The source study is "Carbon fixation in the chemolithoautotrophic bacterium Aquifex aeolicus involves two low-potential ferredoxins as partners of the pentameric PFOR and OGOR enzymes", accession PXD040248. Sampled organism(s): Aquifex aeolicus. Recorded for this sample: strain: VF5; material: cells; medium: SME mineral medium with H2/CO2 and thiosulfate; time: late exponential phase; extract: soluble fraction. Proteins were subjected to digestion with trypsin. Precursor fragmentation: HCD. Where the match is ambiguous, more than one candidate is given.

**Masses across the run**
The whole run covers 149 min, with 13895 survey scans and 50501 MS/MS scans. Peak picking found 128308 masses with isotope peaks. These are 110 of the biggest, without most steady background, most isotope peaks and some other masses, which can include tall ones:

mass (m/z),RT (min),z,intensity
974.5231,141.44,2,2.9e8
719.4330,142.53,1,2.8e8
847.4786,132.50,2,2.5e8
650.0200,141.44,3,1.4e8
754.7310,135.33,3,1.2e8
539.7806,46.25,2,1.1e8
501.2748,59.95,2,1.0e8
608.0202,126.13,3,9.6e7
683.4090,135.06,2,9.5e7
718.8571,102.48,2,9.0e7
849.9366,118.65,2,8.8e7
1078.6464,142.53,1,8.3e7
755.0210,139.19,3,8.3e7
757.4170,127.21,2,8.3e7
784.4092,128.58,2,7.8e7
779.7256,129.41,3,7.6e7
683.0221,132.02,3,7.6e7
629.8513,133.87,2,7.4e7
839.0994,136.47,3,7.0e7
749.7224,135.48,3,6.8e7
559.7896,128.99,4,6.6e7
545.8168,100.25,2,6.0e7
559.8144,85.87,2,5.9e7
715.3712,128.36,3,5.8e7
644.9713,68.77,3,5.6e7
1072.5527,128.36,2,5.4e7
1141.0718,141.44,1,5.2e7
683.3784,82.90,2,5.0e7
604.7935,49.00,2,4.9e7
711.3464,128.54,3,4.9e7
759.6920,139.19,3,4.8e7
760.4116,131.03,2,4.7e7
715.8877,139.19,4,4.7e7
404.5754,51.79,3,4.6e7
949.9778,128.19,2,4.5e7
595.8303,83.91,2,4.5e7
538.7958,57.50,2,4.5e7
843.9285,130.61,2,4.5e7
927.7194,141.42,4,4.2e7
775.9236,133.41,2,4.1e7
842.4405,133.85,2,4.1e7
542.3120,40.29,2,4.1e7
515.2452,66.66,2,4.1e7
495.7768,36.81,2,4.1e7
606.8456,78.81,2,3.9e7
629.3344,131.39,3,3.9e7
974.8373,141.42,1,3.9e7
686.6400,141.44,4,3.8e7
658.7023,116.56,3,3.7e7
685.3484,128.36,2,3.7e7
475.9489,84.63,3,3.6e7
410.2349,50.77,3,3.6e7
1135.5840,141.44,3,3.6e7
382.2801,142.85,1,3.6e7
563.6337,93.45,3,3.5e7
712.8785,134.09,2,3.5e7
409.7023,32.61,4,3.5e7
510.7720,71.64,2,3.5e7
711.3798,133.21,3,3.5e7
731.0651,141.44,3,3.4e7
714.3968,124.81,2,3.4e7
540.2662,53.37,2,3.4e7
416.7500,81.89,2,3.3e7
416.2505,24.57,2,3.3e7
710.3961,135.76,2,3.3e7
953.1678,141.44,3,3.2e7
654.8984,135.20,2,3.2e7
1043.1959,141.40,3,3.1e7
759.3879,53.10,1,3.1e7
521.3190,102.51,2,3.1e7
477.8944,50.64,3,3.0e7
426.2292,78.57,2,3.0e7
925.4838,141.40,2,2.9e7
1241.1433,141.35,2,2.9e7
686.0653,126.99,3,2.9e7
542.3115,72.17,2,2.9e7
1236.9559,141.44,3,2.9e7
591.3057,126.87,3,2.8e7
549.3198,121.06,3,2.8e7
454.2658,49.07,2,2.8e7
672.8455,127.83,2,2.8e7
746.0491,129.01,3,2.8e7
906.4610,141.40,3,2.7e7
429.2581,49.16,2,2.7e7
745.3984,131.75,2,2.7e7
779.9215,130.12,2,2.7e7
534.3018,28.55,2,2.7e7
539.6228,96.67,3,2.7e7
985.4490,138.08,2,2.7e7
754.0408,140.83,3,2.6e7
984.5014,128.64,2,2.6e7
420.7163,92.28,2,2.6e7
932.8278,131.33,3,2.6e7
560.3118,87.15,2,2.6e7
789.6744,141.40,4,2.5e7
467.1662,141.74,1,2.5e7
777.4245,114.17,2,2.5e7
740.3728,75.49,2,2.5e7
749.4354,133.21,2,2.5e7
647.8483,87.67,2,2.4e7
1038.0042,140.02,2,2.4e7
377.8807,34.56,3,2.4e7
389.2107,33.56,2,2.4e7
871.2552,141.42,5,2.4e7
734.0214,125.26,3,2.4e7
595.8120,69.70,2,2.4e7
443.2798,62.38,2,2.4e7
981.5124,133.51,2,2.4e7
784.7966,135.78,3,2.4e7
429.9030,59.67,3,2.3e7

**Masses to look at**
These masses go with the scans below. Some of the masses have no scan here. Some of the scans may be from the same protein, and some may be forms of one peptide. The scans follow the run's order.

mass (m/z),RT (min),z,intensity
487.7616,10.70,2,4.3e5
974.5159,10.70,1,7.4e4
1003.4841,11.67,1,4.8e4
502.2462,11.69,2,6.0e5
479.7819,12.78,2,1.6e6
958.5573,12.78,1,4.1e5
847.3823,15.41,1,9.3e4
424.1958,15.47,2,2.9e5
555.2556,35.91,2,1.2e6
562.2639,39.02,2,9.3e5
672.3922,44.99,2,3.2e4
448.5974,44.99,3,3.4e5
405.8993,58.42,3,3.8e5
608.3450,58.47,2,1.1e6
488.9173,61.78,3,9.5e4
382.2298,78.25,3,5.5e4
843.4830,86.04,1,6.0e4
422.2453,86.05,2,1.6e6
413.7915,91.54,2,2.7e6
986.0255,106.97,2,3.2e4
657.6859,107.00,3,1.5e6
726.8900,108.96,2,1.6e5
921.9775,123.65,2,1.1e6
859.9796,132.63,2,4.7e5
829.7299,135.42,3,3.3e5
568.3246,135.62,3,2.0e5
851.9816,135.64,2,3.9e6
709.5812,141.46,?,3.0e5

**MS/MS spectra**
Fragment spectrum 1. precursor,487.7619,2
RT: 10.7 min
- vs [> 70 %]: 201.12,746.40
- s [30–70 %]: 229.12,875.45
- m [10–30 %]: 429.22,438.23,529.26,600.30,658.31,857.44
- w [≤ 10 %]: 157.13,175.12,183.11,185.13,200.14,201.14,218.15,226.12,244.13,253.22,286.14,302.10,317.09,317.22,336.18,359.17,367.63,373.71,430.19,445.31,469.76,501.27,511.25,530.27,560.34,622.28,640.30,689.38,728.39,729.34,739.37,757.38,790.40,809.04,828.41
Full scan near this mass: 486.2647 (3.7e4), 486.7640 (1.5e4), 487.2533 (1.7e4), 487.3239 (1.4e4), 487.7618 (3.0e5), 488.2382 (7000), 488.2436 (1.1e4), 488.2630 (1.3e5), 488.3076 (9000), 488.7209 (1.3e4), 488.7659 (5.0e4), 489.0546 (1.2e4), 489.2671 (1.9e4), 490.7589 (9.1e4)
What each peak is: 746.40 is y(7), 201.12 is a(2), 229.12 is b(2), 875.45 is y(8), 429.22 is y(8)-H2O 2+, 438.23 is y(8) 2+, 857.44 is y(8)-H2O, 658.31 is b(6), 373.71 is y(7) 2+, 218.15 is y(2), 560.34 is y(5), 445.31 is y(4), 640.30 is b(6)-H2O, 430.19 is GEDK internal, 244.13 is DK internal, 317.22 is y(3), 728.39 is y(7)-H2O, 286.14 is b(3), 739.37 is b(7)-H2O, 757.38 is b(7), 689.38 is y(6), 828.41 is b(8), 302.10 is GED internal, 200.14 is y(2)-H2O
Candidate peptides: {"VEGEDKVAK": "99%"}
From: Probable 6-oxopurine nucleoside phosphorylase (aq_568, O66839)

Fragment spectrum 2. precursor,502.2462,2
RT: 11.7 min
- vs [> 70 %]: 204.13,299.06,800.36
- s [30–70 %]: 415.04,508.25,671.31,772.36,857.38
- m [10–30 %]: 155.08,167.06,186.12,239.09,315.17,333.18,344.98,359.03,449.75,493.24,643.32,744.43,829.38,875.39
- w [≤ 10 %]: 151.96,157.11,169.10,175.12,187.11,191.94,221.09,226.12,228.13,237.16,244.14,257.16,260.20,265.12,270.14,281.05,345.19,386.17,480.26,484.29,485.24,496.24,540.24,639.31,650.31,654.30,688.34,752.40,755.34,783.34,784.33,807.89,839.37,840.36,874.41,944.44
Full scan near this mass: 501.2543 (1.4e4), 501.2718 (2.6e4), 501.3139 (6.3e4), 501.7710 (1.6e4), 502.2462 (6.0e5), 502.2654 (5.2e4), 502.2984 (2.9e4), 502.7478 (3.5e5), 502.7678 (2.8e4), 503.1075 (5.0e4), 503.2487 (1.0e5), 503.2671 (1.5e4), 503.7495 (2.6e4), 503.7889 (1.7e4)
What each peak is: 800.36 is b(6), 204.13 is y(2), 671.31 is b(5), 772.36 is a(6), 857.38 is b(7), 508.25 is b(4), 643.32 is a(5), 186.12 is y(2)-H2O, 315.17 is y(3)-H2O, 493.24 is parent-H2O 2+, 829.38 is a(7), 333.18 is y(3), 187.11 is y(2)-NH3, 480.26 is a(4), 783.34 is b(6)-NH3, 345.19 is b(3), 496.24 is y(4), 654.30 is b(5)-NH3, 840.36 is b(7)-NH3, 839.37 is b(7)-H2O, 265.12 is TY internal, 244.14 is b(2)
Candidate peptides: {"RSTYYEGK": "99%"}
From: Probable 6-oxopurine nucleoside phosphorylase (aq_568, O66839)

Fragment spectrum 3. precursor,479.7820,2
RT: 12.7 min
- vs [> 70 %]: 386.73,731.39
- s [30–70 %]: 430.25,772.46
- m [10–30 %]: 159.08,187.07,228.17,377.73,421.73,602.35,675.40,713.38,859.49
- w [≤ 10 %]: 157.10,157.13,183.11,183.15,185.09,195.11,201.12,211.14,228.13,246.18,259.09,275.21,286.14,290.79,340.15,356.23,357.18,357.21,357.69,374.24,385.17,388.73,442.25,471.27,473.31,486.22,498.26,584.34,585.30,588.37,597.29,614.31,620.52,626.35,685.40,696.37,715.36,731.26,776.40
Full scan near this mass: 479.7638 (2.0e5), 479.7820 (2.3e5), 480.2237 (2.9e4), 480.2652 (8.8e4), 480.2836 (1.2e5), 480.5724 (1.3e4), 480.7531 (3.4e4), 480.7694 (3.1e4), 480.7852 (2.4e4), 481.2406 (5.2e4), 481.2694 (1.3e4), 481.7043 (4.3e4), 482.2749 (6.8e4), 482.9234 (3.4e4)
What each peak is: 731.39 is y(6), 430.25 is y(7) 2+, 602.35 is y(5), 421.73 is y(7)-NH3 2+, 713.38 is b(6), 859.49 is y(7), 228.17 is b(2), 473.31 is y(4), 246.18 is y(2), 486.22 is EEVQ internal, 357.21 is b(3), 374.24 is y(3), 471.27 is parent-NH3 2+, 259.09 is EE internal, 228.13 is VQ internal, 584.34 is y(5)-H2O, 357.18 is EVQ internal, 356.23 is y(3)-H2O, 211.14 is b(2)-NH3
Candidate peptides: {"VKEEVQVK": "99%"}
From: Probable 6-oxopurine nucleoside phosphorylase (aq_568, O66839)

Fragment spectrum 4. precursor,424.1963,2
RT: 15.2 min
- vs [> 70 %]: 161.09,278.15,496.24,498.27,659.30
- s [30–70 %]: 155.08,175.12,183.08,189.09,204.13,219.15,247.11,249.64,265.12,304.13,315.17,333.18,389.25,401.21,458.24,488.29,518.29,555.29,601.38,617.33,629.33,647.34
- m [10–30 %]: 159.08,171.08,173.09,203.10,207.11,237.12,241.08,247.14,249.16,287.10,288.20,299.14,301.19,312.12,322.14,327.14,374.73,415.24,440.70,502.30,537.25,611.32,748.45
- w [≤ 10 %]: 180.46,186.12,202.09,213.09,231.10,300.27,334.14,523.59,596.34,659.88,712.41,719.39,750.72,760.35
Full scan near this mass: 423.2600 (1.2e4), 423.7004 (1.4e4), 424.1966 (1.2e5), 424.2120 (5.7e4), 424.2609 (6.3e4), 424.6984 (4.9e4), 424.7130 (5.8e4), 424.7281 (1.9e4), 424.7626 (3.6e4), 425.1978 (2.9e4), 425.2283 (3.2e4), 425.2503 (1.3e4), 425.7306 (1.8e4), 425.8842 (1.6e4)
Compared with scan 2, this peptide measures about 156.10 Da lighter. The peaks in common include that scan's y(2), y(3) and y(4). Shifted by that mass: scan 2's b(3) to 189.09 (b(2) here).
What each peak is: 659.30 is y(5), 496.24 is y(4), 161.09 is a(2), 204.13 is y(2), 315.17 is y(3)-H2O, 189.09 is b(2), 333.18 is y(3), 171.08 is b(2)-H2O, 760.35 is y(6), 334.14 is b(3)-H2O, 186.12 is y(2)-H2O
Candidate peptides: {"STYYEGK": "99%"}
From: Probable 6-oxopurine nucleoside phosphorylase (aq_568, O66839)

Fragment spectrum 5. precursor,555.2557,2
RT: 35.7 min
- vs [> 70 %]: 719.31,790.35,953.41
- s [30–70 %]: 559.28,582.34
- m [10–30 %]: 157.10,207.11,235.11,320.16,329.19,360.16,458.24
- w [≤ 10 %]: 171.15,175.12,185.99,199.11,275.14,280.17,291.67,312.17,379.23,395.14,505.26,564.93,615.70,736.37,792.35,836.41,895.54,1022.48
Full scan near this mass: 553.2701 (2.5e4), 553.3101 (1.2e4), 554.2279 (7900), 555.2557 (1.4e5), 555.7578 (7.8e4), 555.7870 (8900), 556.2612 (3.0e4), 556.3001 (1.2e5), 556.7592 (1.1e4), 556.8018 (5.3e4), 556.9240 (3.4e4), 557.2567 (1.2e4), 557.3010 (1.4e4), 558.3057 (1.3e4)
What each peak is: 790.35 is y(7), 719.31 is y(6), 953.41 is y(8), 559.28 is y(5), 320.16 is b(3), 329.19 is y(3), 207.11 is YA-CO internal, 235.11 is YA internal, 458.24 is y(4), 157.10 is b(2), 360.16 is y(6) 2+, 175.12 is y(1), 312.17 is y(3)-NH3, 395.14 is YAC(+57.02) internal
Candidate peptides: {"GVYAC(+57.02)TEGPR": "99%"}
From: Probable 6-oxopurine nucleoside phosphorylase (aq_568, O66839)

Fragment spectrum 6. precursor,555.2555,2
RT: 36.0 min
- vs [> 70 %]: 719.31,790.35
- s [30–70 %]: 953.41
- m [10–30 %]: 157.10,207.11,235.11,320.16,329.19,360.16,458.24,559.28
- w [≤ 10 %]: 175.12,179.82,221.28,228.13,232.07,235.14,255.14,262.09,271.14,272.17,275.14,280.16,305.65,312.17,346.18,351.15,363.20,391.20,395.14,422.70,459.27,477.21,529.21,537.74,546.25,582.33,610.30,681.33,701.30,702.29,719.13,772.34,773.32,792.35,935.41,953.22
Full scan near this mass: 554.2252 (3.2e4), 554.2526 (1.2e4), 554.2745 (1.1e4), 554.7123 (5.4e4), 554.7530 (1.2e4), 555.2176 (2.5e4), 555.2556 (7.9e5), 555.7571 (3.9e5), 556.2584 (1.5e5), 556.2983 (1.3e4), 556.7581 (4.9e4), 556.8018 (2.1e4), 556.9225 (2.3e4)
The same precursor as scan 5 and at about the same time. Shared peaks include scan 5's y(1), y(3), y(4), y(5), y(6), y(6) 2+, y(7) and y(8).
What each peak is: 790.35 is y(7), 719.31 is y(6), 953.41 is y(8), 559.28 is y(5), 329.19 is y(3), 207.11 is YA-CO internal, 320.16 is b(3), 235.11 is YA internal, 157.10 is b(2), 458.24 is y(4), 360.16 is y(6) 2+, 477.21 is y(8) 2+, 395.14 is YAC(+57.02) internal, 391.20 is b(4), 272.17 is y(2), 702.29 is y(6)-NH3, 175.12 is y(1), 363.20 is a(4), 772.34 is y(7)-H2O, 232.07 is AC(+57.02) internal, 351.15 is y(6)-H2O 2+, 255.14 is y(2)-NH3, 701.30 is y(6)-H2O, 546.25 is parent-H2O 2+, 312.17 is y(3)-NH3, 262.09 is C(+57.02)T internal, 271.14 is y(5)-H2O 2+
Candidate peptides: {"GVYAC(+57.02)TEGPR": "99%"}
From: Probable 6-oxopurine nucleoside phosphorylase (aq_568, O66839)

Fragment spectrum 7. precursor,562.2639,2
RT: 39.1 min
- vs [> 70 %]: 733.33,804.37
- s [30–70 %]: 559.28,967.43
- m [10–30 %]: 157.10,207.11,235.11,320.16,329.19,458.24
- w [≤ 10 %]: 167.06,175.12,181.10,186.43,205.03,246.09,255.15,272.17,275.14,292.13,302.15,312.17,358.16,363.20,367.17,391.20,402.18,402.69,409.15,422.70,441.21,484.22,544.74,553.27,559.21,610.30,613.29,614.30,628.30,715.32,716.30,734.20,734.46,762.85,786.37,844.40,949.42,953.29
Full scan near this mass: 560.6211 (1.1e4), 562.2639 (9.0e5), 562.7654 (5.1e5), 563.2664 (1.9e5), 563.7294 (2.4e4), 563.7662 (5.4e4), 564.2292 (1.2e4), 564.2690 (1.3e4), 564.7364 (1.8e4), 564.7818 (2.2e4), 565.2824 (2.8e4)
Compared with scan 5, the neutral mass is about 14.02 Da heavier. Shared peaks include that scan's b(2), b(3), y(1), y(3), y(4) and y(5). Shifted by that mass, divided by the ion's charge: scan 5's y(6) to 733.33, y(6) 2+ to 367.17, y(7) to 804.37, y(8) to 967.43.
What each peak is: 733.33 is y(6), 804.37 is y(7), 967.43 is y(8), 559.28 is y(5), 320.16 is b(3), 207.11 is YA-CO internal, 329.19 is y(3), 235.11 is YA internal, 157.10 is b(2), 458.24 is y(4), 367.17 is y(6) 2+, 484.22 is y(8) 2+, 272.17 is y(2), 391.20 is b(4), 409.15 is YAC(+71.04) internal, 715.32 is y(6)-H2O, 363.20 is a(4), 175.12 is y(1), 312.17 is y(3)-NH3, 255.15 is y(2)-NH3, 358.16 is y(6)-H2O 2+, 716.30 is y(6)-NH3, 246.09 is AC(+71.04) internal, 402.69 is y(7) 2+, 441.21 is y(4)-NH3, 302.15 is b(3)-H2O
Candidate peptides: {"GVYAC(+71.04)TEGPR": "90%"}
From: Probable 6-oxopurine nucleoside phosphorylase (aq_568, O66839)

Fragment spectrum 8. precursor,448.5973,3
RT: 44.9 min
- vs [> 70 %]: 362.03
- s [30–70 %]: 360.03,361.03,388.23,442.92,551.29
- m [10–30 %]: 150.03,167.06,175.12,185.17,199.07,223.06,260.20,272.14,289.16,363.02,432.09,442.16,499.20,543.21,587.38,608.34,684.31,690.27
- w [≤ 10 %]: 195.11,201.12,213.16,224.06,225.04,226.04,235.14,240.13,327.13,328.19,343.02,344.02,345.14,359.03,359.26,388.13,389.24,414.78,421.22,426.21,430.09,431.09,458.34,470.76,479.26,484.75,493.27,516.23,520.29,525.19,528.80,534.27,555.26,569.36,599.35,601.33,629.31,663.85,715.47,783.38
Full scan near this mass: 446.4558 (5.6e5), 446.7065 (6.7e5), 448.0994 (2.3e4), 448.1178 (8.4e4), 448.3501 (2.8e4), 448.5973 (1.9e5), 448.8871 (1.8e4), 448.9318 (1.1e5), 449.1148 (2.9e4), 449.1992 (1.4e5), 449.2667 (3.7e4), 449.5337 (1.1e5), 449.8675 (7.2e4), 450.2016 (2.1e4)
What each peak is: 442.92 is parent-NH3 3+, 587.38 is y(5), 260.20 is y(2), 499.20 is b(4)-NH3, 608.34 is y(10) 2+, 516.23 is b(4), 629.31 is b(5), 599.35 is b(10) 2+, 414.78 is y(7) 2+, 715.47 is y(6), 484.75 is b(8)-NH3 2+, 493.27 is b(8) 2+, 359.26 is y(3), 458.34 is y(4), 240.13 is b(2)-H2O, 569.36 is y(5)-H2O
Candidate peptides: {"KEEEIKEVVLK": "99%"}
From: Probable 6-oxopurine nucleoside phosphorylase (aq_568, O66839)

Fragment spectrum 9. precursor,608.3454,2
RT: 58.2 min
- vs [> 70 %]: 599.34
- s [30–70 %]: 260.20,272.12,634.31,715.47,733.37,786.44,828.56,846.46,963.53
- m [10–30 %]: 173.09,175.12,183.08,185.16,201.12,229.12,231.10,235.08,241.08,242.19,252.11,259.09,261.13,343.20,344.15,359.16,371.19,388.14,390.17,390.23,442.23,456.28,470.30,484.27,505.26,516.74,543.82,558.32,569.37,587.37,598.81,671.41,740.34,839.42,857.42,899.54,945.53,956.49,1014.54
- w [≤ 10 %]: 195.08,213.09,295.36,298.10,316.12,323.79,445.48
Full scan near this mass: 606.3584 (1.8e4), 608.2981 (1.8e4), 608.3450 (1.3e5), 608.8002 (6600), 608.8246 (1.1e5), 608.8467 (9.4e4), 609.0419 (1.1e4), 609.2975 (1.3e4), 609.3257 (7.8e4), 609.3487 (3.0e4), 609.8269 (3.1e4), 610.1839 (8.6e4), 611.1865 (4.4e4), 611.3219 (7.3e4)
Against scan 8, the neutral mass is about 128.09 Da lighter. Recurring here: that scan's y(2), y(5) and y(6). Moved by the same mass: scan 8's b(4) to 388.14 (b(3) here).
What each peak is: 599.34 is parent-H2O 2+, 260.20 is y(2), 715.47 is y(6), 828.56 is y(7), 388.14 is b(3), 587.37 is y(5), 241.08 is b(2)-H2O, 456.28 is KEVV internal, 259.09 is b(2), 470.30 is y(8)-H2O 2+, 956.49 is b(8), 231.10 is a(2), 839.42 is b(7)-H2O, 857.42 is b(7), 569.37 is y(5)-H2O, 543.82 is y(9) 2+, 242.19 is y(2)-H2O
Candidate peptides: {"EEEIKEVVLK": "99%"}
From: Probable 6-oxopurine nucleoside phosphorylase (aq_568, O66839)

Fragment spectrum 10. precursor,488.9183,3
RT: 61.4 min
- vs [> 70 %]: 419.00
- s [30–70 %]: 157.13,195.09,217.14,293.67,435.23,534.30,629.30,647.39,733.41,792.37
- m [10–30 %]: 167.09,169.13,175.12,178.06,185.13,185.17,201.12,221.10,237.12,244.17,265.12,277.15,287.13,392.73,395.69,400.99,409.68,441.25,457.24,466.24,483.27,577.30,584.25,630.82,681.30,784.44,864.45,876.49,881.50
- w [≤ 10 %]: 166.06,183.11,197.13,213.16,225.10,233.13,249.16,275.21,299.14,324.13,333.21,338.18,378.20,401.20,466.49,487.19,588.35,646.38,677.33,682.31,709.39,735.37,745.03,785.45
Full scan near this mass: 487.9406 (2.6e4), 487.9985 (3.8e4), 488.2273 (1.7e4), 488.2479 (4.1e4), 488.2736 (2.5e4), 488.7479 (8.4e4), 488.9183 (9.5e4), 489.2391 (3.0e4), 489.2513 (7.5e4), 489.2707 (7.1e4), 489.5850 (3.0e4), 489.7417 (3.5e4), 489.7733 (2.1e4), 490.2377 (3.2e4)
What each peak is: 647.39 is y(5), 195.09 is b(2), 534.30 is y(4), 435.23 is y(3), 175.12 is y(1), 881.50 is y(7), 409.68 is b(7) 2+, 167.09 is a(2), 441.25 is y(7) 2+, 784.44 is y(6), 681.30 is b(6), 584.25 is b(5), 392.73 is y(6) 2+, 487.19 is b(4), 324.13 is b(3), 338.18 is y(2)
Candidate peptides: {"GHEYPPHLVPYR": "99%"}
From: Probable 6-oxopurine nucleoside phosphorylase (aq_568, O66839)

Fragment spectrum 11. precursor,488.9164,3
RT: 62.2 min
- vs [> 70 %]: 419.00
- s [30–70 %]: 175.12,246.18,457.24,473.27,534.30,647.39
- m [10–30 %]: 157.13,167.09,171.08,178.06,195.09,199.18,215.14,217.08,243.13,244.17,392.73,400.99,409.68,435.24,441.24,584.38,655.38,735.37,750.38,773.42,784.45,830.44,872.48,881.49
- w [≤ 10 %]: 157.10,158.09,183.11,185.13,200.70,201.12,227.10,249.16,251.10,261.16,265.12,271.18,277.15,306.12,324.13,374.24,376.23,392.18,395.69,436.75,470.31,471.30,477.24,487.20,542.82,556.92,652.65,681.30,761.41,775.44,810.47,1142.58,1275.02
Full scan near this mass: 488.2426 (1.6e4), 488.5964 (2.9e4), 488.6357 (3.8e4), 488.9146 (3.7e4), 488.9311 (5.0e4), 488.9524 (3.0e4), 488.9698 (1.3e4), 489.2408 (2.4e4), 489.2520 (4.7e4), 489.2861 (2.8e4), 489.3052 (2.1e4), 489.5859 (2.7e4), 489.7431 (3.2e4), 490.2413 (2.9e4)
Same precursor as scan 10. Recurring here: scan 10's b(7) 2+, y(1), y(3), y(4), y(5), y(6), y(6) 2+ and y(7).
What each peak is: 534.30 is y(4), 647.39 is y(5), 473.27 is LVPY internal, 175.12 is y(1), 881.49 is y(7), 435.24 is y(3), 195.09 is b(2), 409.68 is b(7) 2+, 392.73 is y(6) 2+, 167.09 is a(2), 784.45 is y(6), 487.20 is b(4), 681.30 is b(6), 324.13 is b(3), 306.12 is b(3)-H2O, 158.09 is y(1)-NH3
Candidate peptides: {"GHEYPPHLVPYR": "99%"}
From: Probable 6-oxopurine nucleoside phosphorylase (aq_568, O66839)
Apparently also in the isolation window: IANKEVPEPLLNK, 3+, precursor 488.95. Ions: 185.13 is b(2), 261.16 is y(2), 374.24 is y(3), 584.38 is y(5), 655.38 is b(6), 810.47 is y(7)

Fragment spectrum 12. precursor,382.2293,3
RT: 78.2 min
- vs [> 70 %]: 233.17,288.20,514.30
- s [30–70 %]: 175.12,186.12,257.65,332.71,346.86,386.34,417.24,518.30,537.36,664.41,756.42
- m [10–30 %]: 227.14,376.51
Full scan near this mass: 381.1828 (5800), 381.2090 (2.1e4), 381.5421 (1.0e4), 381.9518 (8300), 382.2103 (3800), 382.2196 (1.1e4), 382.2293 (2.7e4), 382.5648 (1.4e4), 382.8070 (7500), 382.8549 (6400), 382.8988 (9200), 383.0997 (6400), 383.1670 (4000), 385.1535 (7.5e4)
What each peak is: 514.30 is y(4), 233.17 is a(2), 288.20 is y(2), 257.65 is y(4) 2+, 756.42 is y(6), 417.24 is y(3), 186.12 is b(3)-H2O 2+, 518.30 is b(4), 175.12 is y(1)
Candidate peptides: {"FIKELPEIR": "99%"}
From: Probable 6-oxopurine nucleoside phosphorylase (aq_568, O66839)

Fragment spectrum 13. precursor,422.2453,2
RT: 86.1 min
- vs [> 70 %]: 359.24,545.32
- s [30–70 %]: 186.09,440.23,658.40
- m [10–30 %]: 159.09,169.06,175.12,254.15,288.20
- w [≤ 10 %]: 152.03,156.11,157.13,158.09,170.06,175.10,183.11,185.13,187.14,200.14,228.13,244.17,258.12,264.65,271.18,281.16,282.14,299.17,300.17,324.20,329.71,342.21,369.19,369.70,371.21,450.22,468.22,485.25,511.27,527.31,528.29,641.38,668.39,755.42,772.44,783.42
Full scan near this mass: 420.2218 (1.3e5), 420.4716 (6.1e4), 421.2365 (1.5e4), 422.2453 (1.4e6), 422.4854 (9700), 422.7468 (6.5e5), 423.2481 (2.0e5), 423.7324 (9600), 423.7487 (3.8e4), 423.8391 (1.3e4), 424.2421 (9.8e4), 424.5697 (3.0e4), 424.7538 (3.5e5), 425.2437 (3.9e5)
What each peak is: 545.32 is y(4), 359.24 is y(3), 186.09 is b(2), 658.40 is y(5), 175.12 is y(1), 169.06 is b(2)-NH3, 159.09 is imm(W), 288.20 is y(2), 158.09 is a(2), 299.17 is b(3), 200.14 is NL-CO internal, 271.18 is a(3), 528.29 is y(4)-NH3, 772.44 is y(6), 342.21 is y(3)-NH3, 300.17 is LW internal, 755.42 is y(6)-NH3, 157.13 is AL-CO internal, 258.12 is WA internal, 264.65 is y(4)-NH3 2+, 468.22 is b(4)-NH3, 371.21 is LWA internal, 185.13 is AL internal, 228.13 is NL internal, 282.14 is b(3)-NH3, 329.71 is y(5) 2+, 485.25 is b(4), 641.38 is y(5)-NH3, 281.16 is b(3)-H2O, 527.31 is y(4)-H2O
Candidate peptides: {"ANLWALR": "99%"}
From: Probable 6-oxopurine nucleoside phosphorylase (aq_568, O66839)

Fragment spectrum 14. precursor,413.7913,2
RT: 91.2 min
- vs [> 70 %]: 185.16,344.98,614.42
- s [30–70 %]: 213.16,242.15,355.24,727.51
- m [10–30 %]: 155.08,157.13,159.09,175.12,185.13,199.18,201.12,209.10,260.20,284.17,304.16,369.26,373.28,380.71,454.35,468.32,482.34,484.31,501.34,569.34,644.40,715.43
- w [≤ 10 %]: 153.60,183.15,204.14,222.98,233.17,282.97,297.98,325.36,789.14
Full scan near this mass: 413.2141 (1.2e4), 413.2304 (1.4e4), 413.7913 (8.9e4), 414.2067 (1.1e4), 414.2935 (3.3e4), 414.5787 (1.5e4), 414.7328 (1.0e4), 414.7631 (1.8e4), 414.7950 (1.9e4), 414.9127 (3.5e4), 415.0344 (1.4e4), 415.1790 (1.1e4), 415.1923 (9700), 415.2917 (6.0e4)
What each peak is: 614.42 is y(5), 185.16 is a(2), 355.24 is LIQ internal, 727.51 is y(6), 213.16 is b(2), 373.28 is y(3), 468.32 is LIQI internal, 501.34 is y(4), 260.20 is y(2), 484.31 is y(4)-NH3
Candidate peptides: {"VLIQILK": "99%"}
From: Probable 6-oxopurine nucleoside phosphorylase (aq_568, O66839)

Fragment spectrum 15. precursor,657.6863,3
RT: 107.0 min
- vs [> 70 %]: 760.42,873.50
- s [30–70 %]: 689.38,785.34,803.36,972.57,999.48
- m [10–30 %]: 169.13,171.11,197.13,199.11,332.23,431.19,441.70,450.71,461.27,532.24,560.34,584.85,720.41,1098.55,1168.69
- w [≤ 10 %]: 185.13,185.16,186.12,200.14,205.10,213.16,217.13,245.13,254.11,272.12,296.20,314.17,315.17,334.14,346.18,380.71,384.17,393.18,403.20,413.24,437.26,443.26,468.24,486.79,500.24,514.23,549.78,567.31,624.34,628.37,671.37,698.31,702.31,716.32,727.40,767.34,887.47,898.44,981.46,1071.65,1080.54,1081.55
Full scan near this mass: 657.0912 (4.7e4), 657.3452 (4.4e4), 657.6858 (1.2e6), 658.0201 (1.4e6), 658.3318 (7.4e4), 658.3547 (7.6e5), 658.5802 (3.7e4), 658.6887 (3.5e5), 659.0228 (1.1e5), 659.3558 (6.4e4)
What each peak is: 760.42 is y(7), 873.50 is y(8), 999.48 is b(10), 972.57 is y(9), 803.36 is b(8), 785.34 is b(8)-H2O, 689.38 is y(6), 1098.55 is b(11), 532.24 is b(5), 720.41 is y(14) 2+, 560.34 is y(5), 1168.69 is y(11), 332.23 is y(3), 169.13 is PV-CO internal, 171.11 is a(2), 461.27 is y(4), 584.85 is y(11) 2+, 199.11 is b(2), 197.13 is PV internal, 431.19 is PFGE internal, 1071.65 is y(10), 437.26 is y(8) 2+, 185.16 is VI-CO internal, 186.12 is GK internal, 468.24 is PSSPV internal, 254.11 is PSS-H2O internal, 296.20 is PVV internal, 486.79 is y(9) 2+, 628.37 is y(12) 2+, 716.32 is b(7), 346.18 is b(3), 213.16 is VI internal, 981.46 is b(10)-H2O, 698.31 is b(7)-H2O, 272.12 is PSS internal, 671.37 is y(6)-H2O, 403.20 is b(4), 514.23 is b(5)-H2O, 567.31 is PSSPVV internal, 315.17 is EGK internal, 217.13 is PF-CO internal, 205.10 is FG internal, 413.24 is VIAE internal, 334.14 is FGE internal, 380.71 is y(7) 2+, 314.17 is IAE internal, 185.13 is IA internal, 1081.55 is b(11)-H2O isotope, 245.13 is PF internal, 443.26 is y(4)-H2O, 1080.54 is b(11)-H2O
Candidate peptides: {"TPFGEPSSPVVIAEVEGKK": "95%", "PTFGEPSSPVVIAEVEGKK": "5%"}
From: Probable 6-oxopurine nucleoside phosphorylase (aq_568, O66839)

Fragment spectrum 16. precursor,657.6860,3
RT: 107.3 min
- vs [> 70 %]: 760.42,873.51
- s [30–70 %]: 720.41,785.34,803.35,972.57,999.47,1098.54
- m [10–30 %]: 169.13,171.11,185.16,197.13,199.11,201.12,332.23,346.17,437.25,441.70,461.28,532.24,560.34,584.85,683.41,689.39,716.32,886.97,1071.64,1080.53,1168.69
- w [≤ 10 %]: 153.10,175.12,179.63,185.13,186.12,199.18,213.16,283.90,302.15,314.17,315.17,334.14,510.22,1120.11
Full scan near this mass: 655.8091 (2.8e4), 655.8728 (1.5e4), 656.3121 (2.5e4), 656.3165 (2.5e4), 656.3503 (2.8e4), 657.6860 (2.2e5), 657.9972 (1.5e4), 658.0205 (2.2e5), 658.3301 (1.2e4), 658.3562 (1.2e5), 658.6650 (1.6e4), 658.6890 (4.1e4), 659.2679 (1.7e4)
Same precursor as scan 15 and at about the same time. Recurring here: scan 15's y(7), y(8), y(8) 2+, y(9), y(10), y(11), y(11) 2+ and y(14) 2+.
What each peak is: 760.42 is y(7), 873.51 is y(8), 972.57 is y(9), 999.47 is b(10), 803.35 is b(8), 785.34 is b(8)-H2O, 720.41 is y(14) 2+, 1098.54 is b(11), 689.39 is y(6), 1168.69 is y(11), 532.24 is b(5), 185.16 is VI-CO internal, 560.34 is y(5), 332.23 is y(3), 197.13 is PV internal, 461.28 is y(4), 171.11 is a(2), 1071.64 is y(10), 169.13 is PV-CO internal, 716.32 is b(7), 1080.53 is b(11)-H2O, 584.85 is y(11) 2+, 437.25 is y(8) 2+, 199.11 is b(2), 886.97 is y(17) 2+, 346.17 is b(3), 185.13 is IA internal, 315.17 is EGK internal, 186.12 is GK internal, 334.14 is FGE internal, 314.17 is IAE internal, 213.16 is VI internal
Candidate peptides: {"TPFGEPSSPVVIAEVEGKK": "98%"}
From: Probable 6-oxopurine nucleoside phosphorylase (aq_568, O66839)

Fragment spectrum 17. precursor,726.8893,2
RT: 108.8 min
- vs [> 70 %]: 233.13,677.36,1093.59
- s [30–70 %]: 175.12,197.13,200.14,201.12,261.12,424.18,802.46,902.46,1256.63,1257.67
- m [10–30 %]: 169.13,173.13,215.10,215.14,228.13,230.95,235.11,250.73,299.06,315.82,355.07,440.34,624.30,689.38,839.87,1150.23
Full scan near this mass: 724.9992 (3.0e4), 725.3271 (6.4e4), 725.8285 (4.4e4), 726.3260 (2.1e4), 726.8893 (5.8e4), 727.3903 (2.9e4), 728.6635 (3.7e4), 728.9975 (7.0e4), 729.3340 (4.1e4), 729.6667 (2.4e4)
What each peak is: 1093.59 is y(9), 677.36 is y(11) 2+, 197.13 is b(2), 802.46 is y(7), 169.13 is a(2), 689.38 is y(6)
Candidate peptides: {"VPYYQLSENLVK": "90%"}
From: Selenide, water dikinase (selD, O67139)

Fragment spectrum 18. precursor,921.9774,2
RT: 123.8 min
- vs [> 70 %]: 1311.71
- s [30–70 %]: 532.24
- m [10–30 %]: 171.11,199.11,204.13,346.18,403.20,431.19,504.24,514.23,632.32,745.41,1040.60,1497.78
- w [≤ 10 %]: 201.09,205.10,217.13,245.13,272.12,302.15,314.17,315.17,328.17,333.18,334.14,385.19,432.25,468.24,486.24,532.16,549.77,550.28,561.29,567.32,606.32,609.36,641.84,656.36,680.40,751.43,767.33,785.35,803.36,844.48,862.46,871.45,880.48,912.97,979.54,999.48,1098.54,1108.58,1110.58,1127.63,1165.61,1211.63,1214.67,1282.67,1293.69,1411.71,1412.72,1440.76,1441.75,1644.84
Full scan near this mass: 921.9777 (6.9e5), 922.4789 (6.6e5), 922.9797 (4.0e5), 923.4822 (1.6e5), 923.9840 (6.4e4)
Compared with scan 16, the neutral mass is about 128.10 Da lighter. The peaks in common include scan 16's b(2), b(3), b(5), b(8), b(10) and b(11). Shifted by that mass: that scan's y(3) to 204.13 (y(2) here), y(4) to 333.18 (y(3) here), y(5) to 432.25 (y(4) here), y(6) to 561.29 (y(5) here), y(7) to 632.32 (y(6) here).
What each peak is: 1311.71 is y(13), 532.24 is b(5), 1040.60 is y(10), 1497.78 is y(15), 632.32 is y(6), 431.19 is PFGE internal, 403.20 is b(4), 171.11 is a(2), 504.24 is a(5), 199.11 is b(2), 204.13 is y(2), 514.23 is b(5)-H2O, 745.41 is y(7), 346.18 is b(3), 1644.84 is y(16), 871.45 is y(17) 2+, 333.18 is y(3), 656.36 is y(13) 2+, 1098.54 is b(11), 1127.63 is y(11), 432.25 is y(4), 245.13 is PF internal, 561.29 is y(5), 844.48 is y(8), 217.13 is PF-CO internal, 912.97 is parent-H2O 2+, 328.17 is b(3)-H2O, 999.48 is b(10), 1293.69 is y(13)-H2O, 315.17 is y(3)-H2O, 334.14 is FGE internal, 302.15 is PFG internal, 1214.67 is y(12), 1441.75 is y(14) isotope, 803.36 is b(8), 1211.63 is b(12), 567.32 is PSSPVV internal, 385.19 is b(4)-H2O, 1440.76 is y(14), 205.10 is FG internal, 609.36 is PVVIAE internal, 785.35 is b(8)-H2O, 1412.72 is b(14) isotope, 468.24 is PSSPV internal, 201.09 is AE internal, 1282.67 is b(13), 1411.71 is b(14), 314.17 is IAE internal, 272.12 is PSS internal
Candidate peptides: {"TPFGEPSSPVVIAEVEGK": "99%"}
From: Probable 6-oxopurine nucleoside phosphorylase (aq_568, O66839)

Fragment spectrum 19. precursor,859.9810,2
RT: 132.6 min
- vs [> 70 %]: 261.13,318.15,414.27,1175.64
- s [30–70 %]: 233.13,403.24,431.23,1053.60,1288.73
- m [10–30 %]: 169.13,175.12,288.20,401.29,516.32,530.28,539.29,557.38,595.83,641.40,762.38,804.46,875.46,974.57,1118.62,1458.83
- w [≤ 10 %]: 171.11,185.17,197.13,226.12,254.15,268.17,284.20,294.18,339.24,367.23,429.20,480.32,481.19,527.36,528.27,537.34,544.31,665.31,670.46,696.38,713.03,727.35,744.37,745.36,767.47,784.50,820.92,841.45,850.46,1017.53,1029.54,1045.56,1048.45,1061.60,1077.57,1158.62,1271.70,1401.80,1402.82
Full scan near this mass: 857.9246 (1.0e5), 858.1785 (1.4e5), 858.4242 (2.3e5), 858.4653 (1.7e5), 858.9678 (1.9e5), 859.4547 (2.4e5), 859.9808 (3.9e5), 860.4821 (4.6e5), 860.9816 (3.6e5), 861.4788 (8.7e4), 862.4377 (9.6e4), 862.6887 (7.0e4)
What each peak is: 261.13 is b(2), 1175.64 is y(12), 414.27 is y(4), 318.15 is b(3), 1288.73 is y(13), 403.24 is a(4), 431.23 is b(4), 233.13 is a(2), 1118.62 is y(11), 1458.83 is y(15), 974.57 is y(9), 641.40 is y(6), 804.46 is y(7), 516.32 is a(5), 527.36 is y(5), 1061.60 is y(10), 367.23 is b(4)-CH4SO, 197.13 is b(2)-CH4SO, 254.15 is b(3)-CH4SO, 1401.80 is y(14), 544.31 is b(5), 284.20 is LGI internal, 480.32 is b(5)-CH4SO, 1158.62 is y(12)-NH3, 537.34 is b(6)-CH4SO, 268.17 is LPG internal, 1271.70 is y(13)-NH3, 171.11 is LG internal
Candidate peptides: {"M(+15.99)LGIIGGSGLYNLPGIK": "99%"}
From: Probable 6-oxopurine nucleoside phosphorylase (aq_568, O66839)

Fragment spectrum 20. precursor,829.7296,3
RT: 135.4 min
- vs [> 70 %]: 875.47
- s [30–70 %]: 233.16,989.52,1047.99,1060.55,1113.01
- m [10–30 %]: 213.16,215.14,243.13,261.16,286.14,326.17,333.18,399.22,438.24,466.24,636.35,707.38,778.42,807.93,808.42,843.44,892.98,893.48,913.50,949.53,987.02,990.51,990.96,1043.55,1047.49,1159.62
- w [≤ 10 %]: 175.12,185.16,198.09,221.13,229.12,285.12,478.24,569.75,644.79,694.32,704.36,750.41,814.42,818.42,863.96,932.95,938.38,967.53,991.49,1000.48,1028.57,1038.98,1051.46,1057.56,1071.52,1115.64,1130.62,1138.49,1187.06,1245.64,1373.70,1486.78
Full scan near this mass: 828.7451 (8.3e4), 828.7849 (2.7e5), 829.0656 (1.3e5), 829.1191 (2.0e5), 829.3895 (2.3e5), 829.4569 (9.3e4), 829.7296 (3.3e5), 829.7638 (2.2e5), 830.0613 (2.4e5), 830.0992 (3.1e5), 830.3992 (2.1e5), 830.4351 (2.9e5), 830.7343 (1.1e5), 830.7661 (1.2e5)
What each peak is: 875.47 is y(9), 1060.55 is y(11), 989.52 is y(10), 707.38 is y(7), 636.35 is y(6), 438.24 is y(9) 2+, 243.13 is b(2), 1159.62 is y(12), 778.42 is y(8), 215.14 is a(2), 326.17 is b(3)-H2O, 466.24 is y(4), 175.12 is y(1), 938.38 is b(8)-H2O, 1051.46 is b(9)-H2O
Candidate peptides: {"ELTMC(+57.02)YASLC(+57.02)VVANPAAGIAGYR": "90%"}
From: Probable 6-oxopurine nucleoside phosphorylase (aq_568, O66839)
Apparently also in the isolation window: GSASASEIVAGALQDYHIATLVGEK, 3+, precursor 829.77. Ions: 333.18 is y(3), 1130.62 is y(10), 1373.70 is y(12), 1486.78 is y(13)

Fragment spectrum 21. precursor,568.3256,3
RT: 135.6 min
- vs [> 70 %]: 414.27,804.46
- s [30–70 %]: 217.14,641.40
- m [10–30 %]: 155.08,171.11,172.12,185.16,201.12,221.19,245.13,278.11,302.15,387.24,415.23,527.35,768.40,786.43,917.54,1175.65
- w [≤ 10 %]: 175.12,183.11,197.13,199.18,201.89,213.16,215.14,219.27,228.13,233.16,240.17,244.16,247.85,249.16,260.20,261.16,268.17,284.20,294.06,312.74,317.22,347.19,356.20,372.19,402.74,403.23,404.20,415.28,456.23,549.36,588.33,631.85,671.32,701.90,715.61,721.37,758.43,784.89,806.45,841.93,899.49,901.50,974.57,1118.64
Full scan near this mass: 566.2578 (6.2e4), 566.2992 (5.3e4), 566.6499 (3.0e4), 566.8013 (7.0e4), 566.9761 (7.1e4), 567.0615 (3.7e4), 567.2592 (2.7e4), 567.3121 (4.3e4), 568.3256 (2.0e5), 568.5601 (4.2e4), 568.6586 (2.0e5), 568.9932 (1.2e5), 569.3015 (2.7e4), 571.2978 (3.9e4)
Relative to scan 19, this peptide measures about 15.99 Da lighter. Shared peaks include that scan's y(4), y(5), y(6), y(7), y(9) and y(12). Shifted by that mass: scan 19's b(2) to 245.13, b(3) to 302.15, b(4) to 415.23.
What each peak is: 414.27 is y(4), 804.46 is y(7), 641.40 is y(6), 217.14 is a(2), 302.15 is b(3), 527.35 is y(5), 387.24 is a(4), 768.40 is b(9)-H2O, 415.23 is b(4), 278.11 is YN internal, 786.43 is b(9), 1175.65 is y(12), 917.54 is y(8), 245.13 is b(2), 171.11 is LG internal, 155.08 is PG internal, 284.20 is LGI internal, 317.22 is y(3), 268.17 is LPG internal, 403.23 is y(7) 2+ isotope, 588.33 is y(12) 2+, 974.57 is y(9), 402.74 is y(7) 2+, 260.20 is y(2), 899.49 is b(10), 228.13 is NL internal
Candidate peptides: {"MLGIIGGSGLYNLPGIK": "99%"}
From: Probable 6-oxopurine nucleoside phosphorylase (aq_568, O66839)

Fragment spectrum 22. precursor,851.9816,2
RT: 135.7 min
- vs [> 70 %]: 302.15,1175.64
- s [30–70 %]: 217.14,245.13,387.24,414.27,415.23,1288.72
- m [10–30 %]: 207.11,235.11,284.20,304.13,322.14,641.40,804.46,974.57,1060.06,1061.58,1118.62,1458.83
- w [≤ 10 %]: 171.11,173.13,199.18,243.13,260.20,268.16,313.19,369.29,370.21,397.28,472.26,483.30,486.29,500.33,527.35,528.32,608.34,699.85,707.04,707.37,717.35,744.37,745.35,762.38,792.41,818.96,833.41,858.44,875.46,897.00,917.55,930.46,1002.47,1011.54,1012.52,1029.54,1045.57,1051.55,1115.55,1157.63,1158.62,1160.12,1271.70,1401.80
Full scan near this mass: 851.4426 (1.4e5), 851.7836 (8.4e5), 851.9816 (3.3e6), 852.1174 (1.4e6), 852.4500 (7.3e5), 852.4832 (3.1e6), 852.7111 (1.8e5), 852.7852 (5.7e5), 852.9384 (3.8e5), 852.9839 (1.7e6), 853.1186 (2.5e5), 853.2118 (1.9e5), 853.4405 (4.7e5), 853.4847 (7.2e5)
The same neutral mass as scan 21, at another charge and at about the same time. Shared peaks include scan 21's y(2), y(4), y(5), y(6), y(7), y(8), y(9) and y(12).
What each peak is: 1175.64 is y(12), 302.15 is b(3), 414.27 is y(4), 1288.72 is y(13), 387.24 is a(4), 245.13 is b(2), 217.14 is a(2), 415.23 is b(4), 1118.62 is y(11), 284.20 is LGI internal, 804.46 is y(7), 974.57 is y(9), 1458.83 is y(15), 641.40 is y(6), 527.35 is y(5), 500.33 is a(5), 1158.62 is y(12)-NH3, 171.11 is LG internal, 397.28 is LGII internal, 260.20 is y(2), 1157.63 is y(12)-H2O, 268.16 is LPG internal, 917.55 is y(8), 528.32 is b(5), 1401.80 is y(14)
Candidate peptides: {"MLGIIGGSGLYNLPGIK": "99%"}
From: Probable 6-oxopurine nucleoside phosphorylase (aq_568, O66839)

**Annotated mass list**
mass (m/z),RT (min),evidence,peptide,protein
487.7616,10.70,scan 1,VEGEDKVAK,aq_568
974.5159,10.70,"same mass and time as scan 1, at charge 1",VEGEDKVAK,aq_568
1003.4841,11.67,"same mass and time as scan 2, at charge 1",RSTYYEGK,aq_568
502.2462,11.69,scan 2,RSTYYEGK,aq_568
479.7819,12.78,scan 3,VKEEVQVK,aq_568
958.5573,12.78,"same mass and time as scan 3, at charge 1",VKEEVQVK,aq_568
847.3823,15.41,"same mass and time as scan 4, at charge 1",STYYEGK,aq_568
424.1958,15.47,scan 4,STYYEGK,aq_568
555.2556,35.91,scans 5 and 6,GVYAC(+57.02)TEGPR,aq_568
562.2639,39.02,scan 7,GVYAC(+71.04)TEGPR,aq_568
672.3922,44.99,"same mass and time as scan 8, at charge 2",KEEEIKEVVLK,aq_568
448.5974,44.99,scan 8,KEEEIKEVVLK,aq_568
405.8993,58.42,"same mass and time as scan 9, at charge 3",EEEIKEVVLK,aq_568
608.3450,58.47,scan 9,EEEIKEVVLK,aq_568
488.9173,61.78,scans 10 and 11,GHEYPPHLVPYR,aq_568
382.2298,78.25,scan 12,FIKELPEIR,aq_568
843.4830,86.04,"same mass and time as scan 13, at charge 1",ANLWALR,aq_568
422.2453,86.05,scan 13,ANLWALR,aq_568
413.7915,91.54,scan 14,VLIQILK,aq_568
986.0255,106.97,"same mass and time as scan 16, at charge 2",TPFGEPSSPVVIAEVEGKK,aq_568
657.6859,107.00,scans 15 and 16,TPFGEPSSPVVIAEVEGKK,aq_568
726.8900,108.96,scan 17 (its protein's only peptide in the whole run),VPYYQLSENLVK,selD (rests on one peptide)
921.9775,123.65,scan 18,TPFGEPSSPVVIAEVEGK,aq_568
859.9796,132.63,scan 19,M(+15.99)LGIIGGSGLYNLPGIK,aq_568
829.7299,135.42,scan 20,ELTMC(+57.02)YASLC(+57.02)VVANPAAGIAGYR,aq_568
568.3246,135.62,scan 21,MLGIIGGSGLYNLPGIK,aq_568
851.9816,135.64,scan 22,MLGIIGGSGLYNLPGIK,aq_568
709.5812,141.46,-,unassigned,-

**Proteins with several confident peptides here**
- Scans 1, 2, 3, 4, 5, 6, 7, 8, 9, 10, 11, 12, 13, 14, 15, 16, 18, 19, 20, 21 and 22: 15 peptides of Probable 6-oxopurine nucleoside phosphorylase (aq_568, O66839). These scans cover residues 1-44, 54-72, 111-118, 123-131, 154-160, 170-179, 210-232 and 245-264 of its 277 residues.